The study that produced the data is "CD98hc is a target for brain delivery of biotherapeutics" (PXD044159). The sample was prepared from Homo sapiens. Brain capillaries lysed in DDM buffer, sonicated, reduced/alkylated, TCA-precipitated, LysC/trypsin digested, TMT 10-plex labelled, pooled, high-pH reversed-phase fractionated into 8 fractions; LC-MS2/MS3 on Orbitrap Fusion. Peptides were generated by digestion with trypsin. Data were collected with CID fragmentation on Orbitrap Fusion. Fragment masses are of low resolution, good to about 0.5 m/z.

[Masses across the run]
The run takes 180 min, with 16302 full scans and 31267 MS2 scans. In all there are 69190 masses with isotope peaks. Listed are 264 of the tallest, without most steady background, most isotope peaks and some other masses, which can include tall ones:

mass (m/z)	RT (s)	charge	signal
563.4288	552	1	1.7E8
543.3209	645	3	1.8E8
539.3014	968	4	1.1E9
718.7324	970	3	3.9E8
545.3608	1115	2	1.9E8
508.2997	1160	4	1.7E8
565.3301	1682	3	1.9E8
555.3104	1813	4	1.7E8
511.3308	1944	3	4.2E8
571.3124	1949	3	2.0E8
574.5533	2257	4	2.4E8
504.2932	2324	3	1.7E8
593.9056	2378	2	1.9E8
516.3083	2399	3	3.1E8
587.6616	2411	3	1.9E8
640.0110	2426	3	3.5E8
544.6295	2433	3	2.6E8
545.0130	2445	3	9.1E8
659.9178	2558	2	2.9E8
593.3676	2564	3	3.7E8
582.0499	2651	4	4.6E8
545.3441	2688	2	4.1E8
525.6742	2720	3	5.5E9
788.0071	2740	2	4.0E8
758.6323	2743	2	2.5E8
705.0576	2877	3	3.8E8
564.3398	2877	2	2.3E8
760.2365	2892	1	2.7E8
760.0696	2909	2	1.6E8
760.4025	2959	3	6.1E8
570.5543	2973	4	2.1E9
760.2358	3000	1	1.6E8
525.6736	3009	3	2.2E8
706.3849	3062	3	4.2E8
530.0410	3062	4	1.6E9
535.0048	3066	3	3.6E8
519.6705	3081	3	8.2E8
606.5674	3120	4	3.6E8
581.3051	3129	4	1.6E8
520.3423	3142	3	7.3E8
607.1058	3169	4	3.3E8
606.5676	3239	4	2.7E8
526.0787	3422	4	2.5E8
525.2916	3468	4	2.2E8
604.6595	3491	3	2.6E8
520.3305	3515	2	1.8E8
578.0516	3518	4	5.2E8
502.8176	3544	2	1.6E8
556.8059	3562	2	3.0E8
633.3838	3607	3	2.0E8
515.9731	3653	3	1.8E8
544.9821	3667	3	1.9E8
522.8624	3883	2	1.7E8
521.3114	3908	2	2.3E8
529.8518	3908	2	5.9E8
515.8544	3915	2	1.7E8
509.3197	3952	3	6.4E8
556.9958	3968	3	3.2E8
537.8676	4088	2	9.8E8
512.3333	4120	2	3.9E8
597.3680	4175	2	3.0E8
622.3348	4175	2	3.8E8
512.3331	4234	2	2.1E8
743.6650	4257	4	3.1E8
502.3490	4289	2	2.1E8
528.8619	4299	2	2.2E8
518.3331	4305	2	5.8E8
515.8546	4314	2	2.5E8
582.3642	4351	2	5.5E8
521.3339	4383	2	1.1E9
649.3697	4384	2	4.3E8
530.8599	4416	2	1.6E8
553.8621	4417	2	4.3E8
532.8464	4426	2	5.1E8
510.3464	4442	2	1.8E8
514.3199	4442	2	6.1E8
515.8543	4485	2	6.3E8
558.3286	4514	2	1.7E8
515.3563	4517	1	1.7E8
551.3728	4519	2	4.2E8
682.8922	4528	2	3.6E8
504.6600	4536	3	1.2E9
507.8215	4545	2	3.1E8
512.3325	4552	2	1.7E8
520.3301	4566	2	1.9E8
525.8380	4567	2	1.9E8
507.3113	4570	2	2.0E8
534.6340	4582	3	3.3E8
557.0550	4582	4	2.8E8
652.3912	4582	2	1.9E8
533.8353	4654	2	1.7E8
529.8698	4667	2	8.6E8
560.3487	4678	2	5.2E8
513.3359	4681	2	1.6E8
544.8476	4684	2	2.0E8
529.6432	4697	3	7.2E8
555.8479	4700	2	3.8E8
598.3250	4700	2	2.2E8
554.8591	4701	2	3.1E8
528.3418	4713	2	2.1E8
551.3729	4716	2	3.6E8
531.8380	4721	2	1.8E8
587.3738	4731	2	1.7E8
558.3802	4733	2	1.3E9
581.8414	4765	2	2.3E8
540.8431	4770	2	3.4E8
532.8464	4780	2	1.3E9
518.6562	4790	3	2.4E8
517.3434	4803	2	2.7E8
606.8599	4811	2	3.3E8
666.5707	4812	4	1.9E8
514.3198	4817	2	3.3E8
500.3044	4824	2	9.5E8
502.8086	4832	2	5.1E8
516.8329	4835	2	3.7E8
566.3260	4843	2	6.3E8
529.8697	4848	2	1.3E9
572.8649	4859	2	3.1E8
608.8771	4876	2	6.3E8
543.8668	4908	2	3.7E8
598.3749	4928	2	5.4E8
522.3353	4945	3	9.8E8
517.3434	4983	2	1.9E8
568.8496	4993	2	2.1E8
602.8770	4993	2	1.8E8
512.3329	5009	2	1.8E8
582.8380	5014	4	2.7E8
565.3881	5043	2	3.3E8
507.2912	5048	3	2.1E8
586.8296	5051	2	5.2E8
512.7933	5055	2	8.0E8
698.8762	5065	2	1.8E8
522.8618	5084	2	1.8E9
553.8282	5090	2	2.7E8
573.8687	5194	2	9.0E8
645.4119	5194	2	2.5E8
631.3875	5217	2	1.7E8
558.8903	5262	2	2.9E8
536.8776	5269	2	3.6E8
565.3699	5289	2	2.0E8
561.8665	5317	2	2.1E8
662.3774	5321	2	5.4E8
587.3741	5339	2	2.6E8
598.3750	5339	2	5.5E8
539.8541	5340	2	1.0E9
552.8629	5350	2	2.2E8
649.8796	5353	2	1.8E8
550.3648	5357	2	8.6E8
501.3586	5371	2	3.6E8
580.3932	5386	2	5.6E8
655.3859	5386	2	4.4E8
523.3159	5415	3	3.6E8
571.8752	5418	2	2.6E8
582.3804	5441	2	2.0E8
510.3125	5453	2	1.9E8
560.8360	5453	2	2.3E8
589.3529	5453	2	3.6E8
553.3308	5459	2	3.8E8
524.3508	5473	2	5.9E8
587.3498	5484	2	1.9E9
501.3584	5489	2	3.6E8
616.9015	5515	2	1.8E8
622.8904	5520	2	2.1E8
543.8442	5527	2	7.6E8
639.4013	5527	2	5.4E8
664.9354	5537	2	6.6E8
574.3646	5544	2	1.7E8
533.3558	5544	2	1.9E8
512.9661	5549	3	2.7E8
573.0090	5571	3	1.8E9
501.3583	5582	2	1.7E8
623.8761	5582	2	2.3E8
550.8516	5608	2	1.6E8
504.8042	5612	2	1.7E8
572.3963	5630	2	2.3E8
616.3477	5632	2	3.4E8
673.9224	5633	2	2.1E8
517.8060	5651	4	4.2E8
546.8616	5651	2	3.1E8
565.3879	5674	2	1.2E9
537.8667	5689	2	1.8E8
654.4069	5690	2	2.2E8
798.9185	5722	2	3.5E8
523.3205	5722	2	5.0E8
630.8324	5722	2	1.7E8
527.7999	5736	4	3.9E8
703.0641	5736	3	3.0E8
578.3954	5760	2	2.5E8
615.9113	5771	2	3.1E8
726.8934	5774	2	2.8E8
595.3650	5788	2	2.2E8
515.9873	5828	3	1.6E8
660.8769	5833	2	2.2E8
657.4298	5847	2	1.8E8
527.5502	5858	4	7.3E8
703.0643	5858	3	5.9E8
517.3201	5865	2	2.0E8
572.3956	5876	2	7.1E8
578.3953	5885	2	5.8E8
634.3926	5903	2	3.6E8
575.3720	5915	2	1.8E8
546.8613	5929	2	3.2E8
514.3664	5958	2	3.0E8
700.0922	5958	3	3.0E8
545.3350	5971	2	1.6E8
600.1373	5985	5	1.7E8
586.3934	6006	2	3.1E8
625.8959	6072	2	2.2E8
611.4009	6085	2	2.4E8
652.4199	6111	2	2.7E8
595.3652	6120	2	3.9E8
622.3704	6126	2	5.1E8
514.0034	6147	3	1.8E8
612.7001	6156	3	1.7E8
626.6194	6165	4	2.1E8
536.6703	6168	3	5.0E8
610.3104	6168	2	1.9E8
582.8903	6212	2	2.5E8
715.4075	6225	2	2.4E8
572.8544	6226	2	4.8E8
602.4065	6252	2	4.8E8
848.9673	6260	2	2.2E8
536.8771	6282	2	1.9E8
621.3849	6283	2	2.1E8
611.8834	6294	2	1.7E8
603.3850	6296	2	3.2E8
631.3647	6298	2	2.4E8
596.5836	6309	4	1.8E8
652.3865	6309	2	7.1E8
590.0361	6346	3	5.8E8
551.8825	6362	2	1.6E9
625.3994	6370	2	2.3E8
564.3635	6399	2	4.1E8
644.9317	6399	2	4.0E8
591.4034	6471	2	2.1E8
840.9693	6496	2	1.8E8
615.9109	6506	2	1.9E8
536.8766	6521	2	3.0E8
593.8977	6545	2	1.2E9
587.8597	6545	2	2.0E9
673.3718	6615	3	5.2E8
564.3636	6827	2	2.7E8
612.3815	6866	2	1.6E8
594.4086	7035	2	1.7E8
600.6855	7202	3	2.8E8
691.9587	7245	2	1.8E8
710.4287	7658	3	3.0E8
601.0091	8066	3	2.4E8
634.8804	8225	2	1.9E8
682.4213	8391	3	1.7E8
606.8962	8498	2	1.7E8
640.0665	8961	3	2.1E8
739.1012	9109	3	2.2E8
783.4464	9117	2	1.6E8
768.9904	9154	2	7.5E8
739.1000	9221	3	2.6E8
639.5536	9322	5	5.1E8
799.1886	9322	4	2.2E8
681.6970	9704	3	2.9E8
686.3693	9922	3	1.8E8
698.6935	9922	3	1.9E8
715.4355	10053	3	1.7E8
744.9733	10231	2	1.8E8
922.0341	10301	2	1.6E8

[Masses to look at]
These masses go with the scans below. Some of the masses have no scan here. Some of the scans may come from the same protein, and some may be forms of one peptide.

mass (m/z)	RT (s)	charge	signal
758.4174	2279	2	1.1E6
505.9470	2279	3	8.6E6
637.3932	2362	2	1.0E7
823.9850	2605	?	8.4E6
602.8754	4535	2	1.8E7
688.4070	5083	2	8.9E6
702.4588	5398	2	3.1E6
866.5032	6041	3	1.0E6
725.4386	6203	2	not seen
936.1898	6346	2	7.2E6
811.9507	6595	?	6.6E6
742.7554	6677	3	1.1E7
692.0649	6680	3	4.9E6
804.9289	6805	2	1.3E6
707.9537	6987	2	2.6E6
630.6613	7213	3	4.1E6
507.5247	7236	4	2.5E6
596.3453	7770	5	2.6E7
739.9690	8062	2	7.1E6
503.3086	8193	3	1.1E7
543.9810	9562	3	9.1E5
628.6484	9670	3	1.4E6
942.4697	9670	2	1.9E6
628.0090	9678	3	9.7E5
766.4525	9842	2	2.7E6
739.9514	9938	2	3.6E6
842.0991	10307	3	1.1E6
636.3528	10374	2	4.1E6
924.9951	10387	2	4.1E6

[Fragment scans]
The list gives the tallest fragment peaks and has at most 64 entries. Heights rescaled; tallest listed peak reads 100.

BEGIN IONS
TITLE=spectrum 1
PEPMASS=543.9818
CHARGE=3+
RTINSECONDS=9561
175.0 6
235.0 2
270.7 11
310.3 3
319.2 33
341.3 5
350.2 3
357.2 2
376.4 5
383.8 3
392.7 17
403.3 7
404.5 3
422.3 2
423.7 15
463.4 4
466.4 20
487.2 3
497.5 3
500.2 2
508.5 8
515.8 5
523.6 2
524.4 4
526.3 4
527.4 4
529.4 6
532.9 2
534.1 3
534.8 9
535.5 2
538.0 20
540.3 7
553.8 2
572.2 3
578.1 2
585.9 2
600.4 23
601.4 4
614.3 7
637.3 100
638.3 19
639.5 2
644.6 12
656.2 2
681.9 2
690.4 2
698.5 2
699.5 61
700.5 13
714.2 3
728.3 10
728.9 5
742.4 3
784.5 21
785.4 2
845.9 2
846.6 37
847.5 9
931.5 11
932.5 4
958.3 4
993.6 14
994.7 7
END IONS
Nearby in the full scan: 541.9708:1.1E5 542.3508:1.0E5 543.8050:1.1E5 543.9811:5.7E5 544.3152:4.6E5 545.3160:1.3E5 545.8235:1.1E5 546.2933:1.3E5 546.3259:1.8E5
Peak assignments:
- y4(2+), 270.7
- y5(2+), 319.2
- y6(2+), 392.7
- y3, 403.3
- b6(2+), 423.7
- y7(2+), 466.4
- b7(2+), 497.5
- y8(2+), 515.8
- precursor-18(3+), 538.0
- y4, 540.3
- b4, 600.4
- b4 iso1, 601.4
- y5, 637.3
- y5 iso1, 638.3
- y11(2+), 644.6
- b5, 699.5
- b5 iso1, 700.5
- b11(2+), 728.3
- y6, 784.5
- y6 iso1, 785.4
- b6, 846.6
- b6 iso1, 847.5
- y7, 931.5
- y7 iso1, 932.5
- b7, 993.6
- b7 iso1, 994.7
Assignment: [TMT6plex]-LSGLVFFPHLDR (99%)
Protein: Nuclease EXOG, mitochondrial (EXOG, Q9Y2C4)

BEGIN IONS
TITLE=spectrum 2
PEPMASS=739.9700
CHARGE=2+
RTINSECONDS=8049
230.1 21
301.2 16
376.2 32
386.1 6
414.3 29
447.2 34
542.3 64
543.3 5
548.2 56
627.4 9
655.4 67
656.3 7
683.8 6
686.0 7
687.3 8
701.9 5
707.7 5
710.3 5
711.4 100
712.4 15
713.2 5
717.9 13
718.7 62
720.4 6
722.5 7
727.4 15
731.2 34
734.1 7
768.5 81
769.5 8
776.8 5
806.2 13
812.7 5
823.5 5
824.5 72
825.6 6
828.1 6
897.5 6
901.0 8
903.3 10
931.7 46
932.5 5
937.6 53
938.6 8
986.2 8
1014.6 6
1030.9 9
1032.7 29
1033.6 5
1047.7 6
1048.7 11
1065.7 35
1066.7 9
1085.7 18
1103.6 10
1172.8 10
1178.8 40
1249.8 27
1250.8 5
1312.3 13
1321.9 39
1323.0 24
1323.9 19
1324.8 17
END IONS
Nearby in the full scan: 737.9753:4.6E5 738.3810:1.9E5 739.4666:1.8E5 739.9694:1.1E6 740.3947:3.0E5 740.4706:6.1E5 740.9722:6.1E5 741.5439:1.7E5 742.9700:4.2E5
Peak assignments:
- b1, 301.2
- y1, 376.2
- b2, 414.3
- y2, 447.2
- b3, 542.3
- b3 iso1, 543.3
- y3, 548.2
- b4, 655.4
- b4 iso1, 656.3
- y4, 711.4
- y4 iso1, 712.4
- precursor-18(2+), 731.2
- b5, 768.5
- b5 iso1, 769.5
- y5, 824.5
- y5 iso1, 825.6
- b6, 931.7
- b6 iso1, 932.5
- y6, 937.6
- y6 iso1, 938.6
- b7-18, 1014.6
- b7, 1032.7
- b7 iso1, 1033.6
- y7-18, 1047.7
- y7-17, 1048.7
- y7, 1065.7
- y7 iso1, 1066.7
- b8-18, 1085.7
- b8, 1103.6
- y8, 1178.8
Assignment: [TMT6plex]-ALQLLYTAK[TMT6plex] (99%)
Protein: Talin-1 (TLN1, Q9Y490)

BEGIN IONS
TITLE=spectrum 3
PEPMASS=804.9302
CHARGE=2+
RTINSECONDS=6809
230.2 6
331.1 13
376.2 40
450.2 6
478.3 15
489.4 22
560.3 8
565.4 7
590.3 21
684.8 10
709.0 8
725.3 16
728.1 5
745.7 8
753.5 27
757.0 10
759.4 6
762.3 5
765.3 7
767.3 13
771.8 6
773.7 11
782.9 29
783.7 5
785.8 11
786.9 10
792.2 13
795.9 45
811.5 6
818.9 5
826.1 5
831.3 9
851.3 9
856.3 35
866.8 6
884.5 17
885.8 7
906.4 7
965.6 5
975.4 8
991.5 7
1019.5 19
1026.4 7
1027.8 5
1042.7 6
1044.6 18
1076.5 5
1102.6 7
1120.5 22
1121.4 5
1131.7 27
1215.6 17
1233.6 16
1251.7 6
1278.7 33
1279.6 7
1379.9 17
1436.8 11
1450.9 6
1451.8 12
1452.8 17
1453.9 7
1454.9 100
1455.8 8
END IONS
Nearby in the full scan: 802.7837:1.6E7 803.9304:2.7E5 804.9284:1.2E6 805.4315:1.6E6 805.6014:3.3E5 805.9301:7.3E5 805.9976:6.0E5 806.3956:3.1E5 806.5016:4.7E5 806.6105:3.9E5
Peak assignments:
- b1, 331.1
- y1, 376.2
- a2, 450.2
- b2, 478.3
- y2, 489.4
- b3, 565.4
- y3, 590.3
- b4, 725.3
- y4, 753.5
- precursor-18(2+), 795.9
- b5, 856.3
- y5, 884.5
- a6, 991.5
- b6, 1019.5
- y6, 1044.6
- b7-18, 1102.6
- b7, 1120.5
- b7 iso1, 1121.4
- y7, 1131.7
- b8-18, 1215.6
- b8, 1233.6
- y8, 1278.7
- y8 iso1, 1279.6
Assignment: [TMT6plex]-TFSC[Carbamidomethyl]MYTLK[TMT6plex] (99%)
Protein: Zinc finger and BTB domain-containing protein 18 (ZBTB18, Q99592)

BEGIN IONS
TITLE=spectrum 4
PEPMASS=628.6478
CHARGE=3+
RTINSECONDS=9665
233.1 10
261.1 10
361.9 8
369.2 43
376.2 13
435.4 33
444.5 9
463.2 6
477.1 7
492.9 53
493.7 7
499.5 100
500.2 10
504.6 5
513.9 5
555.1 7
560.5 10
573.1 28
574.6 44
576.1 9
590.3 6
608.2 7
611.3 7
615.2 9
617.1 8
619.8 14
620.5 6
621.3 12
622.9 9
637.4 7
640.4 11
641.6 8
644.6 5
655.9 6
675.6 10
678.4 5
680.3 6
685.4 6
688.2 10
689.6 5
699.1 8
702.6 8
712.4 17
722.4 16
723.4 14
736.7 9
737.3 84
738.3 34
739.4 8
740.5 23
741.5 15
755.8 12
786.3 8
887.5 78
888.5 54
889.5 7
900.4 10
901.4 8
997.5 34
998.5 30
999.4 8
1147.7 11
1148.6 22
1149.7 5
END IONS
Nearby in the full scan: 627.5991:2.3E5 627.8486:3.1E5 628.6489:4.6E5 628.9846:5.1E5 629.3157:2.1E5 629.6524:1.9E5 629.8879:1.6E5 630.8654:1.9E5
Peak assignments:
- y6(2+), 369.2
- b5(2+), 444.5
- b6(2+), 492.9
- y8(2+), 499.5
- y9(2+), 573.1
- b7(2+), 574.6
- y5, 640.4
- b4-18, 722.4
- y6, 737.3
- y6 iso1, 738.3
- b4, 740.5
- b5, 887.5
- b5 iso1, 888.5
- y7, 900.4
- y8, 997.5
- b7, 1147.7
Assignment: [TMT6plex]-YFVTFPYPYMNGR (99%)
Protein: Leucine--tRNA ligase, cytoplasmic (LARS1, Q9P2J5)

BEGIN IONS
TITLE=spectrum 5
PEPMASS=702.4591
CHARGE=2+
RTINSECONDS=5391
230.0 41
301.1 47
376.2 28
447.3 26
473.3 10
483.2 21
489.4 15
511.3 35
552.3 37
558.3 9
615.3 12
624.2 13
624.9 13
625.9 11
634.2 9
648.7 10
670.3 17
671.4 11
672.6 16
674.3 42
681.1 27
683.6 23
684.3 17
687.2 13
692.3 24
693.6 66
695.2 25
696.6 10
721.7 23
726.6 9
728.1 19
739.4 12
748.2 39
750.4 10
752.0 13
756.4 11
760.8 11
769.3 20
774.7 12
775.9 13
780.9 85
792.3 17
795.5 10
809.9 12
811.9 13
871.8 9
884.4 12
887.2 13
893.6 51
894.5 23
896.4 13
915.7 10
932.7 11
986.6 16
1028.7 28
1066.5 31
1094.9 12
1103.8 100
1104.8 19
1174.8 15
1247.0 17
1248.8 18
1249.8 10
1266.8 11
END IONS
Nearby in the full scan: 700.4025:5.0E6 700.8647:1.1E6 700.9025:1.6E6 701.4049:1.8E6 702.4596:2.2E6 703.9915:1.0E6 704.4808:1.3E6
Peak assignments:
- b1, 301.1
- y1, 376.2
- y6(2+), 447.3
- a3, 483.2
- y2, 489.4
- b3, 511.3
- y8(2+), 552.3
- y4, 683.6
- precursor-18(2+), 693.6
- b5, 721.7
- y6, 893.6
- y6 iso1, 894.5
- b7, 915.7
- b8, 1028.7
- y8, 1103.8
- y8 iso1, 1104.8
Assignment: [TMT6plex]-APLPLGHIK[TMT6plex] (95%)
Protein: Leukotriene A-4 hydrolase (LTA4H, P09960)

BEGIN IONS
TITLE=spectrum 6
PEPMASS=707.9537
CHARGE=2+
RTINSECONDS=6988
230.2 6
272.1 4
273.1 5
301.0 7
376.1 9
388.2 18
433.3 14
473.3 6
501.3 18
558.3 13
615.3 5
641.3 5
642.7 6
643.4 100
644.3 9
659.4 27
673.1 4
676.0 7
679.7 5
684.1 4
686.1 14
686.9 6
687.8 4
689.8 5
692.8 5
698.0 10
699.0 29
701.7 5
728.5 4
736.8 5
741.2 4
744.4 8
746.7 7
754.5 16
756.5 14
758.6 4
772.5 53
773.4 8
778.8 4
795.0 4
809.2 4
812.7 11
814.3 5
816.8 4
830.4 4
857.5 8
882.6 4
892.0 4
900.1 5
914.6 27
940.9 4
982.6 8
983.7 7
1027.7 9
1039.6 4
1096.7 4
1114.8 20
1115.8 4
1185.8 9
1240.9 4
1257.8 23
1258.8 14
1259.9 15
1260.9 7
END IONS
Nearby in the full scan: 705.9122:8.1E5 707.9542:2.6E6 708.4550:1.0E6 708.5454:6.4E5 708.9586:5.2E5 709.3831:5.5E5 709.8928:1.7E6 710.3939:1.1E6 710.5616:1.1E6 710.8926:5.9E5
Peak assignments:
- a1, 273.1
- y1, 376.1
- b2, 388.2
- y2, 433.3
- a3, 473.3
- b3, 501.3
- b4, 558.3
- b5-18, 641.3
- y4, 643.4
- y4 iso1, 644.3
- b5, 659.4
- precursor-18(2+), 699.0
- b6-18, 754.5
- y5, 756.5
- b6, 772.5
- b6 iso1, 773.4
- y6, 857.5
- y7, 914.6
- b8, 982.6
- y8, 1027.7
- b9, 1039.6
- y9-18, 1096.7
- y9, 1114.8
- y9 iso1, 1115.8
Assignment: [TMT6plex]-ASLGTLPLGK[TMT6plex] (99%)
Protein: Triple functional domain protein (TRIO, O75962)

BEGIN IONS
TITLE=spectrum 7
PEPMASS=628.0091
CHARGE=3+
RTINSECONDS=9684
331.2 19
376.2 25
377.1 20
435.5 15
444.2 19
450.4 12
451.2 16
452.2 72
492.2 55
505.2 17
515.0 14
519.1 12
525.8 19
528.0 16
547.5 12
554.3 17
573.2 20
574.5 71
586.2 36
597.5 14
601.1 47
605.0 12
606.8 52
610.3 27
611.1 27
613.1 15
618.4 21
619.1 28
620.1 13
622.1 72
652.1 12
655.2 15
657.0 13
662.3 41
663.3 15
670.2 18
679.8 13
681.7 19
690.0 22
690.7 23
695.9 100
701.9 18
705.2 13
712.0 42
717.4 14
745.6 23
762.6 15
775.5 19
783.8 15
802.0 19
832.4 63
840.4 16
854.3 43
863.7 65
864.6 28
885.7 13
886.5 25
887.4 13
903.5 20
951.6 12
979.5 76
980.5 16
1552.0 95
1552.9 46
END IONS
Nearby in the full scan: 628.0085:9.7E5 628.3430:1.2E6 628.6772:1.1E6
Peak assignments:
- y2, 331.2
- y8(2+), 452.2
- b2, 492.2
- y9(2+), 525.8
- y10(2+), 554.3
- y11(2+), 611.1
- precursor-18(3+), 622.1
- b4, 662.3
- b4 iso1, 663.3
- y13(2+), 695.9
- b5, 775.5
- b6, 832.4
- b14(2+), 854.3
- y8-17, 886.5
- y8-17 iso1, 887.4
- y8, 903.5
- b7, 979.5
- b7 iso1, 980.5
Assignment: [TMT6plex]-FDGLLGFPGGFVDRR (99%)
Protein: Tudor-interacting repair regulator protein (NUDT16L1, Q9BRJ7)

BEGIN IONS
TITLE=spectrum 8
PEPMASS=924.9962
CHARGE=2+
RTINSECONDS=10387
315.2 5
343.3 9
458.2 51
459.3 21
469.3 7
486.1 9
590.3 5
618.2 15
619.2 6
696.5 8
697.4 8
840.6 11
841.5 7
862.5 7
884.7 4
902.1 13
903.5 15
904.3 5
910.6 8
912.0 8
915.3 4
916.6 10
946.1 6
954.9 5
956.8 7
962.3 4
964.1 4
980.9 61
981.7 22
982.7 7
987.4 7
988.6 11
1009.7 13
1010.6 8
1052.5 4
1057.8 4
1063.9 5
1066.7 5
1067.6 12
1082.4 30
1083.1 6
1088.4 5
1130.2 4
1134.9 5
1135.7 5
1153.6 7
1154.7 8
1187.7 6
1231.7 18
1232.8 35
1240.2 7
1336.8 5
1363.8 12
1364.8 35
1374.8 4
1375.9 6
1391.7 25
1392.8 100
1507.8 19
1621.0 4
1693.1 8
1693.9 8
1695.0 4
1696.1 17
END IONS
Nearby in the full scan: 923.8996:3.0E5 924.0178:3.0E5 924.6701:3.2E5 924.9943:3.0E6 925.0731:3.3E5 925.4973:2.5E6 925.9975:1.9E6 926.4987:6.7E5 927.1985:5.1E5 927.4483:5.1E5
Peak assignments:
- a1, 315.2
- b1, 343.3
- b2, 458.2
- b2 iso1, 459.3
- y4-17, 469.3
- y4, 486.1
- a3, 590.3
- b3, 618.2
- b3 iso1, 619.2
- y6, 696.5
- y8, 840.6
- y8 iso1, 841.5
- b5, 862.5
- b6, 1009.7
- b6 iso1, 1010.6
- b7, 1066.7
- b8, 1153.6
- y11, 1231.7
- b9-18, 1232.8
- b10, 1363.8
- y12-17, 1374.8
- y12, 1391.7
Assignment: [TMT6plex]-LDC[Carbamidomethyl]PFFGSPIPTLR (99%)
Protein: Neurofascin (NFASC, O94856)

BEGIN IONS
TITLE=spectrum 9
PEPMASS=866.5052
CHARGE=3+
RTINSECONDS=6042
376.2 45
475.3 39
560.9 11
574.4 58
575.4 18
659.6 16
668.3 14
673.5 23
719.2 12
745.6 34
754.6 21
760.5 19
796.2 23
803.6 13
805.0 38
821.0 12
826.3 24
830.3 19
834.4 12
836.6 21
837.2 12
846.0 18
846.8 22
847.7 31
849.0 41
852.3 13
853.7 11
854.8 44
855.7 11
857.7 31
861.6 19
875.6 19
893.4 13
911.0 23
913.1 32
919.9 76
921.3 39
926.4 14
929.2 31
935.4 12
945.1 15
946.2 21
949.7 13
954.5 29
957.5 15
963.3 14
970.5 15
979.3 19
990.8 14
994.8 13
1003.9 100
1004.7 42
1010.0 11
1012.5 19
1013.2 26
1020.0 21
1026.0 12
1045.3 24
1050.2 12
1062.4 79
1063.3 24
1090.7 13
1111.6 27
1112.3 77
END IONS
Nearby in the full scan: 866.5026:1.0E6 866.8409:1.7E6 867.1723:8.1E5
Peak assignments:
- y1, 376.2
- y2, 475.3
- b8(2+), 560.9
- y3, 574.4
- y3 iso1, 575.4
- b10(2+) or b4-17, 668.3
- y4, 673.5
- b11(2+), 719.2
- b12-18(2+), 745.6
- b12(2+), 754.6
- y5, 760.5
- y13(2+), 803.6
- b13(2+), 805.0
- y6, 861.6
- b15(2+), 919.9
- b16(2+), 963.3
- b18(2+), 1062.4
- y8, 1090.7
- b19(2+), 1111.6
Assignment: [TMT6plex]-TLLQHVAQSQTATQTSVVVK[TMT6plex] (99%)
Protein: BRCA2-interacting transcriptional repressor EMSY (EMSY, Q7Z589)

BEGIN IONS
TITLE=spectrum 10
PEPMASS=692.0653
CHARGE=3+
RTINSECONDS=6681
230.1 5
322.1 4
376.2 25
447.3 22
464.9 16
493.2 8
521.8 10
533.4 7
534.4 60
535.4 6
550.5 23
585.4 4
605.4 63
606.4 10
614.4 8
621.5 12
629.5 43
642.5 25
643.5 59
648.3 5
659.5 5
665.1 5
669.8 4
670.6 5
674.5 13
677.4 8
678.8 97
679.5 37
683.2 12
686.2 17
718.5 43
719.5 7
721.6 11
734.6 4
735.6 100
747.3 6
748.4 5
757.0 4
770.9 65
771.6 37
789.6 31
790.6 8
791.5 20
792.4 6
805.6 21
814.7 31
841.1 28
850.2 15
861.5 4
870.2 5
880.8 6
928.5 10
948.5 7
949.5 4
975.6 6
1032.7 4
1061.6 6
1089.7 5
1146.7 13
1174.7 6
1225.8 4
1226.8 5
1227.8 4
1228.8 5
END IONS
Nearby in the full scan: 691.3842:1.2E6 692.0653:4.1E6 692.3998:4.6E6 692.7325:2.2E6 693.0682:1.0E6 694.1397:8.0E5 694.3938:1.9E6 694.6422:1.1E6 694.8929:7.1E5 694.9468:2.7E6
Peak assignments:
- y1, 376.2
- y2, 447.3
- b6(2+), 464.9
- b8(2+), 521.8
- y3, 534.4
- y3 iso1, 535.4
- b9(2+), 550.5
- y4, 605.4
- y4 iso1, 606.4
- y11(2+), 642.5
- b10(2+), 643.5
- b11(2+), 678.8
- precursor-18(3+), 686.2
- y5, 718.5
- y5 iso1, 719.5
- b12(2+), 735.6
- b13(2+), 770.9
- y6, 789.6
- y6 iso1, 790.6
- b5, 791.5
- b5 iso1, 792.4
- b14-18(2+), 805.6
- b14(2+), 814.7
- b15-18(2+), 841.1
- b15(2+), 850.2
- b6, 928.5
- y7, 975.6
- y8, 1032.7
- y9, 1089.7
- y10, 1146.7
Assignment: [TMT6plex]-SVVYIHGGGWALASAK[TMT6plex] (99%)
Protein: Neutral cholesterol ester hydrolase 1 (NCEH1, Q6PIU2)

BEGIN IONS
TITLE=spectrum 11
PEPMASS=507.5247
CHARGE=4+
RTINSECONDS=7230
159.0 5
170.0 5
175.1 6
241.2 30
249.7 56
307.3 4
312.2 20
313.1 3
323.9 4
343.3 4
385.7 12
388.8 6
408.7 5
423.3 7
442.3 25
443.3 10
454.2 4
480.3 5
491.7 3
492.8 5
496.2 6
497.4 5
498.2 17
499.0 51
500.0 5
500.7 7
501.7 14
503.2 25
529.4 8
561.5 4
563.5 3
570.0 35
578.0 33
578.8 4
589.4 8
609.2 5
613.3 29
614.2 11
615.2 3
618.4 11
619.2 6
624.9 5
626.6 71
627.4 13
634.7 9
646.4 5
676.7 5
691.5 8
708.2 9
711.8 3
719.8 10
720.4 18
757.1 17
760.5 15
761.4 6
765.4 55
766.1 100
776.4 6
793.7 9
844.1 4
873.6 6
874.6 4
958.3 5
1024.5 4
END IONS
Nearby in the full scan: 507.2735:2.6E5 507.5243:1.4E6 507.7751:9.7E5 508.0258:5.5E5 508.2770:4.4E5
Peak assignments:
- imm(W), 159.0
- y1, 175.1
- y3(2+), 249.7
- y4(2+), 307.3
- y2, 312.2
- b1, 343.3
- y8(3+), 385.7
- y5(2+), 388.8
- b2, 442.3
- b2 iso1, 443.3
- y3, 498.2
- precursor-18(4+), 503.2
- b8(2+), 570.0
- y8(2+), 578.0
- b3, 589.4
- y4, 613.3
- y4 iso1, 614.2
- b9(2+), 626.6
- y9(2+), 634.7
- b4, 646.4
- y10(2+), 691.5
- b10(2+), 708.2
- y11(2+), 719.8
- b5, 760.5
- b5 iso1, 761.4
- b11(2+), 765.4
- y5, 776.4
- y12(2+), 793.7
- b6, 873.6
Assignment: [TMT6plex]-IVFGNIHQIYDWHR (99%)
Protein: Triple functional domain protein (TRIO, O75962)

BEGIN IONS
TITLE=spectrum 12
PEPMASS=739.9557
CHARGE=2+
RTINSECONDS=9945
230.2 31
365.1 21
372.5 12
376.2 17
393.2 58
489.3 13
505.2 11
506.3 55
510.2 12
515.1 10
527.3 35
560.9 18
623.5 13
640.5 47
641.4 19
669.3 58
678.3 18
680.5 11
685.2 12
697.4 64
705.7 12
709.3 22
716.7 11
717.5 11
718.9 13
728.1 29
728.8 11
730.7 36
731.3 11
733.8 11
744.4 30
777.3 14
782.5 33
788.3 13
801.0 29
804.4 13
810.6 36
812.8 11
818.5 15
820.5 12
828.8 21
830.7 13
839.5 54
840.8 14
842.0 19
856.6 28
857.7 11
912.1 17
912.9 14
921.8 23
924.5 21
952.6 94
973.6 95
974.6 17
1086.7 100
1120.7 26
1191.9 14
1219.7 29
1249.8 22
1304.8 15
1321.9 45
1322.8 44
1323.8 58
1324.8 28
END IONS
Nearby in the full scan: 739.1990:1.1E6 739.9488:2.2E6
Peak assignments:
- b1, 393.2
- b2, 506.3
- y5, 527.3
- y6-17, 623.5
- y6, 640.5
- b3, 669.3
- y7, 697.4
- precursor-18(2+), 730.7
- b4, 782.5
- y8, 810.6
- b5, 839.5
- b6, 952.6
- y9, 973.6
- y9 iso1, 974.6
- y10, 1086.7
- b8, 1120.7
- b9, 1191.9
- b10, 1304.8
Assignment: [TMT6plex]-YIYLGLPAALR (90%)
Protein: Solute carrier organic anion transporter family member 1A2 (SLCO1A2, P46721)

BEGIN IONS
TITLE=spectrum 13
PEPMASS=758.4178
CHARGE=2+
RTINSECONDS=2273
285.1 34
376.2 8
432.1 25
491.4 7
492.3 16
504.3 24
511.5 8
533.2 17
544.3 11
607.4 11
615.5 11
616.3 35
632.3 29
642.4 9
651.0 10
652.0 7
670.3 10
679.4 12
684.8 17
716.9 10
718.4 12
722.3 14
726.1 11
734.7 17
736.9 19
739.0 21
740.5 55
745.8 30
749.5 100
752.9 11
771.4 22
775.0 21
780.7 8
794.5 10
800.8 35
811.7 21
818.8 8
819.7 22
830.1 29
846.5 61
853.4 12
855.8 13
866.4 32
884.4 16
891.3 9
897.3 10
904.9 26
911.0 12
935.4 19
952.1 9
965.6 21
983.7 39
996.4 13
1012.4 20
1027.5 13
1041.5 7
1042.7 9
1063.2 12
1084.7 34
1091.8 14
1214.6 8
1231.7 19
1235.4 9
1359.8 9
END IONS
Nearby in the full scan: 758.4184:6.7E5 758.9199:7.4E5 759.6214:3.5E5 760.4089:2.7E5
Peak assignments:
- b2, 285.1
- y1, 376.2
- b3, 432.1
- y6(2+), 492.3
- y2, 504.3
- b4, 533.2
- y8(2+), 616.3
- y3, 632.3
- b5, 670.3
- y9(2+), 684.8
- precursor-18(2+), 749.5
- b6, 771.4
- y5, 846.5
- b7-18, 866.4
- b7, 884.4
- y6-18, 965.6
- y6, 983.7
- b8, 1012.4
- y7, 1084.7
- y8, 1231.7
Assignment: FHFTHTIQQK[TMT6plex] (99%)
Protein: Neurofascin (NFASC, O94856)

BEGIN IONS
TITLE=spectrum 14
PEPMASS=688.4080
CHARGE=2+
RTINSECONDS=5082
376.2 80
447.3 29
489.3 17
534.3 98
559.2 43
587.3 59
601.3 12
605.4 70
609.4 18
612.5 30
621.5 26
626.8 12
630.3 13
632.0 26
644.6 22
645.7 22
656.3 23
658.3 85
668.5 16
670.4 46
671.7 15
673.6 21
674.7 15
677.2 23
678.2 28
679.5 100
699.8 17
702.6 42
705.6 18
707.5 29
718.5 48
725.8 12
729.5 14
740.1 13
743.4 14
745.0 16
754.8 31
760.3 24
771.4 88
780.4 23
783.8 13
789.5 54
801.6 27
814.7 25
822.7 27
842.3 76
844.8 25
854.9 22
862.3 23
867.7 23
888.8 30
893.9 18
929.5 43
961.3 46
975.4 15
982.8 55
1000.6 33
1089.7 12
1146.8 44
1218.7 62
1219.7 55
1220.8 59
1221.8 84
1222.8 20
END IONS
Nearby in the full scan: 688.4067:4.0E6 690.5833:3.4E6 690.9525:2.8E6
Against scan 10, the neutral mass is about 698.37 Da lighter. The peaks in common include scan 10's y1, y2, y3, y4, y5, y6 and y9.
Peak assignments:
- y1, 376.2
- y2, 447.3
- y3, 534.3
- b4, 587.3
- y4, 605.4
- a5, 630.3
- b5, 658.3
- precursor-18(2+), 679.5
- y5, 718.5
- a6, 743.4
- b6, 771.4
- y6, 789.5
- b7, 842.3
- b8, 929.5
- b9, 1000.6
- y9, 1089.7
Assignment: [TMT6plex]-GGGWALASAK[TMT6plex] (99%)
Protein: Neutral cholesterol ester hydrolase 1 (NCEH1, Q6PIU2)

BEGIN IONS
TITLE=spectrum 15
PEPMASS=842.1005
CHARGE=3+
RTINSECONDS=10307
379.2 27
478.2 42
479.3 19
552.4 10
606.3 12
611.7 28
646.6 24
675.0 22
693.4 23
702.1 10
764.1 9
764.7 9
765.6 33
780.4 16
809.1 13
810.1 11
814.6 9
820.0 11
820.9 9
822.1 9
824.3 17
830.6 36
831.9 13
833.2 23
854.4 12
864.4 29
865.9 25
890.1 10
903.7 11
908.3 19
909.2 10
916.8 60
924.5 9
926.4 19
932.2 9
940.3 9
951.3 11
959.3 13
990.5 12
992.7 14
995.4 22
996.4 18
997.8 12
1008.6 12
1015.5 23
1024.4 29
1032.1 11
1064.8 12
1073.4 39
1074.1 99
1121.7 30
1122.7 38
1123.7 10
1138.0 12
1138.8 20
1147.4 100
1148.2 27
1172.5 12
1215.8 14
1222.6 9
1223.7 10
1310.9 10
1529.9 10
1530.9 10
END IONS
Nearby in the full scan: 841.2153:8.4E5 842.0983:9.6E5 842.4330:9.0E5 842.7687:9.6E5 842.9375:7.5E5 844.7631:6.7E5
Peak assignments:
- y3, 379.2
- y4, 478.2
- y5, 606.3
- b12-18(2+), 675.0
- y6, 693.4
- b13(2+) or b5, 765.6
- y7, 780.4
- b14(2+), 809.1
- y16(2+), 830.6
- b6, 864.4
- y8, 908.3
- y8 iso1, 909.2
- b16(2+), 916.8
- b8-18, 990.5
- y9, 995.4
- b8, 1008.6
- b18(2+), 1024.4
- b19(2+), 1073.4
- b9, 1121.7
- b20-18(2+), 1138.0
- b20(2+), 1147.4
- b10, 1222.6
- b13, 1529.9
- b13 iso1, 1530.9
Assignment: [TMT6plex]-LSFTSVGSITSGYSQSSQVFGR (99%)
Protein: Neurofilament light polypeptide (NEFL, P07196)

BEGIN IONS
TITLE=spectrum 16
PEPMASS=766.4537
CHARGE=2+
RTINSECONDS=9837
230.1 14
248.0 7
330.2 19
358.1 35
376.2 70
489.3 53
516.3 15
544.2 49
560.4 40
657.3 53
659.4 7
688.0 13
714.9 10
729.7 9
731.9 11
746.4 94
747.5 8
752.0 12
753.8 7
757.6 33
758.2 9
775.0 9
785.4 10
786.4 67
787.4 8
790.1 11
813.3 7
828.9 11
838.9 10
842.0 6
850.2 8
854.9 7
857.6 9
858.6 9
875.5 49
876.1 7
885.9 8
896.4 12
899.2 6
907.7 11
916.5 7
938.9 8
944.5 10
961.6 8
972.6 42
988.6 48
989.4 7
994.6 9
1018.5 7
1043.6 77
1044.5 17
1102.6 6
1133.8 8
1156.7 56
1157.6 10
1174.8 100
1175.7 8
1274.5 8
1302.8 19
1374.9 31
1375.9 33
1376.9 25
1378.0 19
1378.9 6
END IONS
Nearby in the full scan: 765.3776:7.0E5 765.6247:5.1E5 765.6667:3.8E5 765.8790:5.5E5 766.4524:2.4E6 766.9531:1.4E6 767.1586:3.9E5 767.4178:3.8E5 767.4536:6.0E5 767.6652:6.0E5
Peak assignments:
- a1, 330.2
- b1, 358.1
- y1, 376.2
- y2, 489.3
- a2, 516.3
- b2, 544.2
- y3, 560.4
- b3, 657.3
- y4, 746.4
- y4 iso1, 747.5
- precursor-18(2+), 757.6
- b4, 786.4
- b4 iso1, 787.4
- y5-18, 857.6
- y5, 875.5
- a5, 944.5
- b5, 972.6
- y6, 988.6
- b6, 1043.6
- b6 iso1, 1044.5
- b7, 1156.7
- b7 iso1, 1157.6
- y7, 1174.8
- y7 iso1, 1175.7
Assignment: [TMT6plex]-QWLEWAIK[TMT6plex] (99%)
Protein: Friend leukemia integration 1 transcription factor (FLI1, Q01543)

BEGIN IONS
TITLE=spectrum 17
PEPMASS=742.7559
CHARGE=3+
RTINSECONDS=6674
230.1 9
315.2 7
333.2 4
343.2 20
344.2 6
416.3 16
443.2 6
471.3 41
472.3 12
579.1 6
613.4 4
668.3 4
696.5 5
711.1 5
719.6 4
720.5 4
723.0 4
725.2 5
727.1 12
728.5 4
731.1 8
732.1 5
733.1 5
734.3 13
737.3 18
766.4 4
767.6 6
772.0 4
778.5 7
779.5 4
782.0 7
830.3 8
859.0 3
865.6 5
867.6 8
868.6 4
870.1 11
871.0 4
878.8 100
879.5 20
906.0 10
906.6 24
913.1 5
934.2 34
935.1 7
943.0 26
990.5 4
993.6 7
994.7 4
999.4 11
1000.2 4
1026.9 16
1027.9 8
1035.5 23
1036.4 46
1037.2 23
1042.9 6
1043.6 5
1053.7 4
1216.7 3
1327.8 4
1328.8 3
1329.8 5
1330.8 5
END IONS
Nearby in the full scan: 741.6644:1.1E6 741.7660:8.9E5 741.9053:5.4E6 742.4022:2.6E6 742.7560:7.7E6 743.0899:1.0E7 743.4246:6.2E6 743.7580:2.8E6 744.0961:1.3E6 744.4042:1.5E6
Peak assignments:
- a1, 315.2
- b1, 343.2
- y4, 416.3
- b2, 471.3
- b2 iso1, 472.3
- b9-18(2+), 613.4
- y13(2+), 725.2
- b11-18(2+), 727.1
- b5, 778.5
- b5 iso1, 779.5
- y15(2+), 830.3
- b6, 865.6
- y8-17, 867.6
- y8-17 iso1, 868.6
- y16(2+), 878.8
- b14(2+), 906.0
- y17(2+), 943.0
- b7, 993.6
- b7 iso1, 994.7
- b17(2+), 1026.9
Assignment: [TMT6plex]-LQPPLSQYSVQALRPGSR (99%)
Protein: Tenascin-R (TNR, Q92752)

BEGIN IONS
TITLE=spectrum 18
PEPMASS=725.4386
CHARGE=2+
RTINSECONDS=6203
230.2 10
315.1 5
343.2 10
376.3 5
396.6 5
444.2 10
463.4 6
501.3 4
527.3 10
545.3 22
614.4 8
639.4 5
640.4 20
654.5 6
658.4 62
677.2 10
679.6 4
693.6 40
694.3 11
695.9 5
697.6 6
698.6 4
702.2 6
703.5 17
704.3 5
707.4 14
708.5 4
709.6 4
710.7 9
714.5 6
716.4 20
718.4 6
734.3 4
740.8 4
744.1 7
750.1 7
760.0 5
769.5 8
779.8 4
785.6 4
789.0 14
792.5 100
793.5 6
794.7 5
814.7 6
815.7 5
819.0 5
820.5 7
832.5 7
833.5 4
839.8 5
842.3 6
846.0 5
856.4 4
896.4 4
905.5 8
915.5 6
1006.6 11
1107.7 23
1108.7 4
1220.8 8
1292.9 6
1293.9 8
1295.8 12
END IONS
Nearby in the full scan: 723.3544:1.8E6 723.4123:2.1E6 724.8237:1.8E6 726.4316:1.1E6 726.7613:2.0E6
Peak assignments:
- b1, 343.2
- y1, 376.3
- b2 or y6-18(2+), 444.2
- y2, 463.4
- b3-18, 527.3
- b3, 545.3
- b4-18, 640.4
- b4, 658.4
- precursor-18(2+), 716.4
- y5, 792.5
- y5 iso1, 793.5
- y6, 905.5
- y7, 1006.6
- y8, 1107.7
- y8 iso1, 1108.7
Assignment: [TMT6plex]-ITTIPMTSK[TMT6plex] (99%)
Protein: BRCA2-interacting transcriptional repressor EMSY (EMSY, Q7Z589)

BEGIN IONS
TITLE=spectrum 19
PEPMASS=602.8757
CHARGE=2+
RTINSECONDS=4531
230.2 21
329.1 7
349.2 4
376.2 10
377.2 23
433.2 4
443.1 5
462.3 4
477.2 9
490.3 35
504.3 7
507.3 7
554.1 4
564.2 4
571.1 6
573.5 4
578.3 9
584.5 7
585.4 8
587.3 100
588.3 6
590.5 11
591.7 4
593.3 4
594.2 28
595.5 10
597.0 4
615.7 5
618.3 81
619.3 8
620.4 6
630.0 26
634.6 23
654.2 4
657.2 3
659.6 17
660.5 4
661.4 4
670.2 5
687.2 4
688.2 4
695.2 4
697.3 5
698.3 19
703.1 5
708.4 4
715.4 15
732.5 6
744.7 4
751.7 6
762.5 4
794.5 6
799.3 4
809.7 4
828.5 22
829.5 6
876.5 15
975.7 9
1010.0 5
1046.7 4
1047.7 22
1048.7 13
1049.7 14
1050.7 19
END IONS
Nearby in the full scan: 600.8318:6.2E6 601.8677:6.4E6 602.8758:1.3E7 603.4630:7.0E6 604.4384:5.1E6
Peak assignments:
- a1, 349.2
- y1, 376.2
- b1, 377.2
- y2, 433.2
- a2, 462.3
- y3 or b2, 490.3
- y4, 587.3
- y4 iso1, 588.3
- a3, 590.5
- precursor-18(2+), 594.2
- b3, 618.3
- b3 iso1, 619.3
- b4-17 or y5-17, 698.3
- y5 or b4, 715.4
- y6, 828.5
- b6, 829.5
Assignment: [TMT6plex]-FLQPGGK[TMT6plex] (99%)
Protein: Talin-1 (TLN1, Q9Y490)

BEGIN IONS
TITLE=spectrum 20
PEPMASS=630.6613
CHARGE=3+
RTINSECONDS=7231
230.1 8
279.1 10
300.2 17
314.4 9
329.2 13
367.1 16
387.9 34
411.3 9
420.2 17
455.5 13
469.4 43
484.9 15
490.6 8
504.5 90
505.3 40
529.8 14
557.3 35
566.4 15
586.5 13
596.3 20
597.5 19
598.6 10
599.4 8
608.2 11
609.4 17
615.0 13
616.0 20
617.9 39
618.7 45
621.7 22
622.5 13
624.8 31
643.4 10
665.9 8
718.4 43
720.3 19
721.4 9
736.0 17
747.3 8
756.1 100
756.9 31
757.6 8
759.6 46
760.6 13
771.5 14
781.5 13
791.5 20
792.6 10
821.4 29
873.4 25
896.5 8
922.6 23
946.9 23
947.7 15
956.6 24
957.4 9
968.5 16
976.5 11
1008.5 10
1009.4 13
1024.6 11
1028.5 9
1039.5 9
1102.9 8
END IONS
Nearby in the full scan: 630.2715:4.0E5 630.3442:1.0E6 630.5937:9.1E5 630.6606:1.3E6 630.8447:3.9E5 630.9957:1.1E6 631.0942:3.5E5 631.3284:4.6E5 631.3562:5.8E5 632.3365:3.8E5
Peak assignments:
- y5(2+), 279.1
- b1, 329.2
- y7(2+), 411.3
- y4, 420.2
- y8(2+), 484.9
- y5, 557.3
- y9(2+), 566.4
- b4, 596.3
- precursor-18(3+), 624.8
- y6, 720.3
- y6 iso1, 721.4
- b10(2+), 736.0
- b5, 759.6
- b5 iso1, 760.6
- b11(2+), 771.5
- y13(2+), 781.5
- y7, 821.4
- b6, 922.6
- y8, 968.5
Assignment: [TMT6plex]-VPGLYYFTYHASSR (99%)
Protein: Complement C1q subcomponent subunit B (C1QB, P02746)

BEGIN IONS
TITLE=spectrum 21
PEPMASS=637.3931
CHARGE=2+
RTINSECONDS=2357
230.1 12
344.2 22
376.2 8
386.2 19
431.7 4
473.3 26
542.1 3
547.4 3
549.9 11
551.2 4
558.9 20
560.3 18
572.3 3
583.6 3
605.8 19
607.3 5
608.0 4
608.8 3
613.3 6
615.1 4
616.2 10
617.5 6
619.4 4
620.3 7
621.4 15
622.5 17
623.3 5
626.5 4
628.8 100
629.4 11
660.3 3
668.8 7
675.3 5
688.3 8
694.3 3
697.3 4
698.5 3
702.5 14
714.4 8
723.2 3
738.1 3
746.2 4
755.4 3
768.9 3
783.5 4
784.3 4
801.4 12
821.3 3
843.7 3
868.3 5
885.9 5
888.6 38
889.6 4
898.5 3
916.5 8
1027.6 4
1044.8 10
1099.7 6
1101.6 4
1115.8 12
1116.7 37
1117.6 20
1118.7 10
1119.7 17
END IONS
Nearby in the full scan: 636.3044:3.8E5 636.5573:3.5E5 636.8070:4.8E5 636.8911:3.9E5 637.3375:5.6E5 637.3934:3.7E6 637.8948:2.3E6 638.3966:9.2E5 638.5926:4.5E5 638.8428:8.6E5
Peak assignments:
- y1, 376.2
- b1, 386.2
- y2, 473.3
- y3, 560.3
- b2, 572.3
- y4-18, 613.3
- b3-17, 626.5
- precursor-18(2+), 628.8
- b4-17, 697.3
- y5, 702.5
- b4, 714.4
- b5-18, 783.5
- b5, 801.4
- y6, 888.6
- y6 iso1, 889.6
- b6, 898.5
Assignment: [TMT6plex]-RWAASPK[TMT6plex] (95%)
Protein: Talin-1 (TLN1, Q9Y490) (or a close relative)

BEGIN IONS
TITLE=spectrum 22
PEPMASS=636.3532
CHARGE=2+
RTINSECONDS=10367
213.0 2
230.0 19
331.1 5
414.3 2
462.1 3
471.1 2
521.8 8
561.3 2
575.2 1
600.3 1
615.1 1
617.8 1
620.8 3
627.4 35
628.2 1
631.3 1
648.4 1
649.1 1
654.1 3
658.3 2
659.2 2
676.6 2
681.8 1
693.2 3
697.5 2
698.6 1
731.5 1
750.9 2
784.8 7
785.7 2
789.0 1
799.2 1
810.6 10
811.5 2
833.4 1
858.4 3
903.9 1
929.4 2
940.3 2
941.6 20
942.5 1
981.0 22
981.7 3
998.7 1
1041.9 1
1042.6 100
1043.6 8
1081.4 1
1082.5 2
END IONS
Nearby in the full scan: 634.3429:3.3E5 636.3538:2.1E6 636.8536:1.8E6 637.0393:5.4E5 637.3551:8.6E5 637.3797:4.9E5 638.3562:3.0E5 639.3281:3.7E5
Peak assignments:
- y2, 230.0
- y3, 331.1
- y4, 462.1
- precursor-18(2+), 627.4
- b5, 810.6
- b5 iso1, 811.5
- y7, 858.4
- b6, 941.6
- b6 iso1, 942.5
- b7, 1042.6
- b7 iso1, 1043.6
Assignment: [TMT6plex]-IAPWIMTPN (99%)
Protein: Protein-arginine deiminase type-2 (PADI2, Q9Y2J8)

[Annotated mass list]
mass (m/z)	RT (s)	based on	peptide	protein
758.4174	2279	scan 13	FHFTHTIQQK[TMT6plex]	NFASC
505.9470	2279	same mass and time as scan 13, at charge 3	FHFTHTIQQK[TMT6plex]	NFASC
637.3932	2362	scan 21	[TMT6plex]-RWAASPK[TMT6plex]	TLN1 (or a close relative)
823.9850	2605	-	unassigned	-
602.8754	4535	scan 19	[TMT6plex]-FLQPGGK[TMT6plex]	TLN1
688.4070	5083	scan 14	[TMT6plex]-GGGWALASAK[TMT6plex]	NCEH1
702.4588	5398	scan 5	[TMT6plex]-APLPLGHIK[TMT6plex]	LTA4H
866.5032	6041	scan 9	[TMT6plex]-TLLQHVAQSQTATQTSVVVK[TMT6plex]	EMSY
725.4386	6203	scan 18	[TMT6plex]-ITTIPMTSK[TMT6plex]	EMSY
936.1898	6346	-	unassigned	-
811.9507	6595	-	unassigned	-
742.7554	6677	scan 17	[TMT6plex]-LQPPLSQYSVQALRPGSR	TNR
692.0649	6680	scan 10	[TMT6plex]-SVVYIHGGGWALASAK[TMT6plex]	NCEH1
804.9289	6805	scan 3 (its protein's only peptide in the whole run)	[TMT6plex]-TFSC[Carbamidomethyl]MYTLK[TMT6plex]	ZBTB18 (rests on one peptide)
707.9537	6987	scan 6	[TMT6plex]-ASLGTLPLGK[TMT6plex]	TRIO
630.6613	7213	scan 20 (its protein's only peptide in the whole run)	[TMT6plex]-VPGLYYFTYHASSR	C1QB (rests on one peptide)
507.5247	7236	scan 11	[TMT6plex]-IVFGNIHQIYDWHR	TRIO
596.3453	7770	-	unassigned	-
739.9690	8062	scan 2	[TMT6plex]-ALQLLYTAK[TMT6plex]	TLN1
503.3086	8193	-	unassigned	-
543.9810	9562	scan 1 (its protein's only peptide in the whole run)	[TMT6plex]-LSGLVFFPHLDR	EXOG (rests on one peptide)
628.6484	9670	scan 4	[TMT6plex]-YFVTFPYPYMNGR	LARS1
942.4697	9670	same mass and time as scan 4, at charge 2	[TMT6plex]-YFVTFPYPYMNGR	LARS1
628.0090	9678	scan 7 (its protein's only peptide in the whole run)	[TMT6plex]-FDGLLGFPGGFVDRR	NUDT16L1 (rests on one peptide)
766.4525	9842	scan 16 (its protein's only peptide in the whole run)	[TMT6plex]-QWLEWAIK[TMT6plex]	FLI1 (rests on one peptide)
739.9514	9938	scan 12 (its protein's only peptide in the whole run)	[TMT6plex]-YIYLGLPAALR	SLCO1A2 (rests on one peptide)
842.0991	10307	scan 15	[TMT6plex]-LSFTSVGSITSGYSQSSQVFGR	NEFL
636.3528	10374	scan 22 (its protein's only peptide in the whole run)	[TMT6plex]-IAPWIMTPN	PADI2 (rests on one peptide)
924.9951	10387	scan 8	[TMT6plex]-LDC[Carbamidomethyl]PFFGSPIPTLR	NFASC

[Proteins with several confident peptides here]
- Scans 2, 19 and 21: 3 peptides of Talin-1 (TLN1, Q9Y490). These scans cover residues 358-364, 993-999 and 1772-1780 of its 2541 residues. 1 of the peptides could also come from a close relative.
- Scans 6 and 11: 2 peptides of Triple functional domain protein (TRIO, O75962). These scans cover residues 2014-2027 and 2439-2448 of its 3097 residues.
- Scans 8 and 13: 2 peptides of Neurofascin (NFASC, O94856). These scans cover residues 217-226 and 450-463 of its 1347 residues.
- Scans 9 and 18: 2 peptides of BRCA2-interacting transcriptional repressor EMSY (EMSY, Q7Z589). These scans cover residues 567-575 and 868-887 of its 1322 residues.
- Scans 10 and 14: 2 peptides of Neutral cholesterol ester hydrolase 1 (NCEH1, Q6PIU2). These scans cover residues 108-123 of its 408 residues.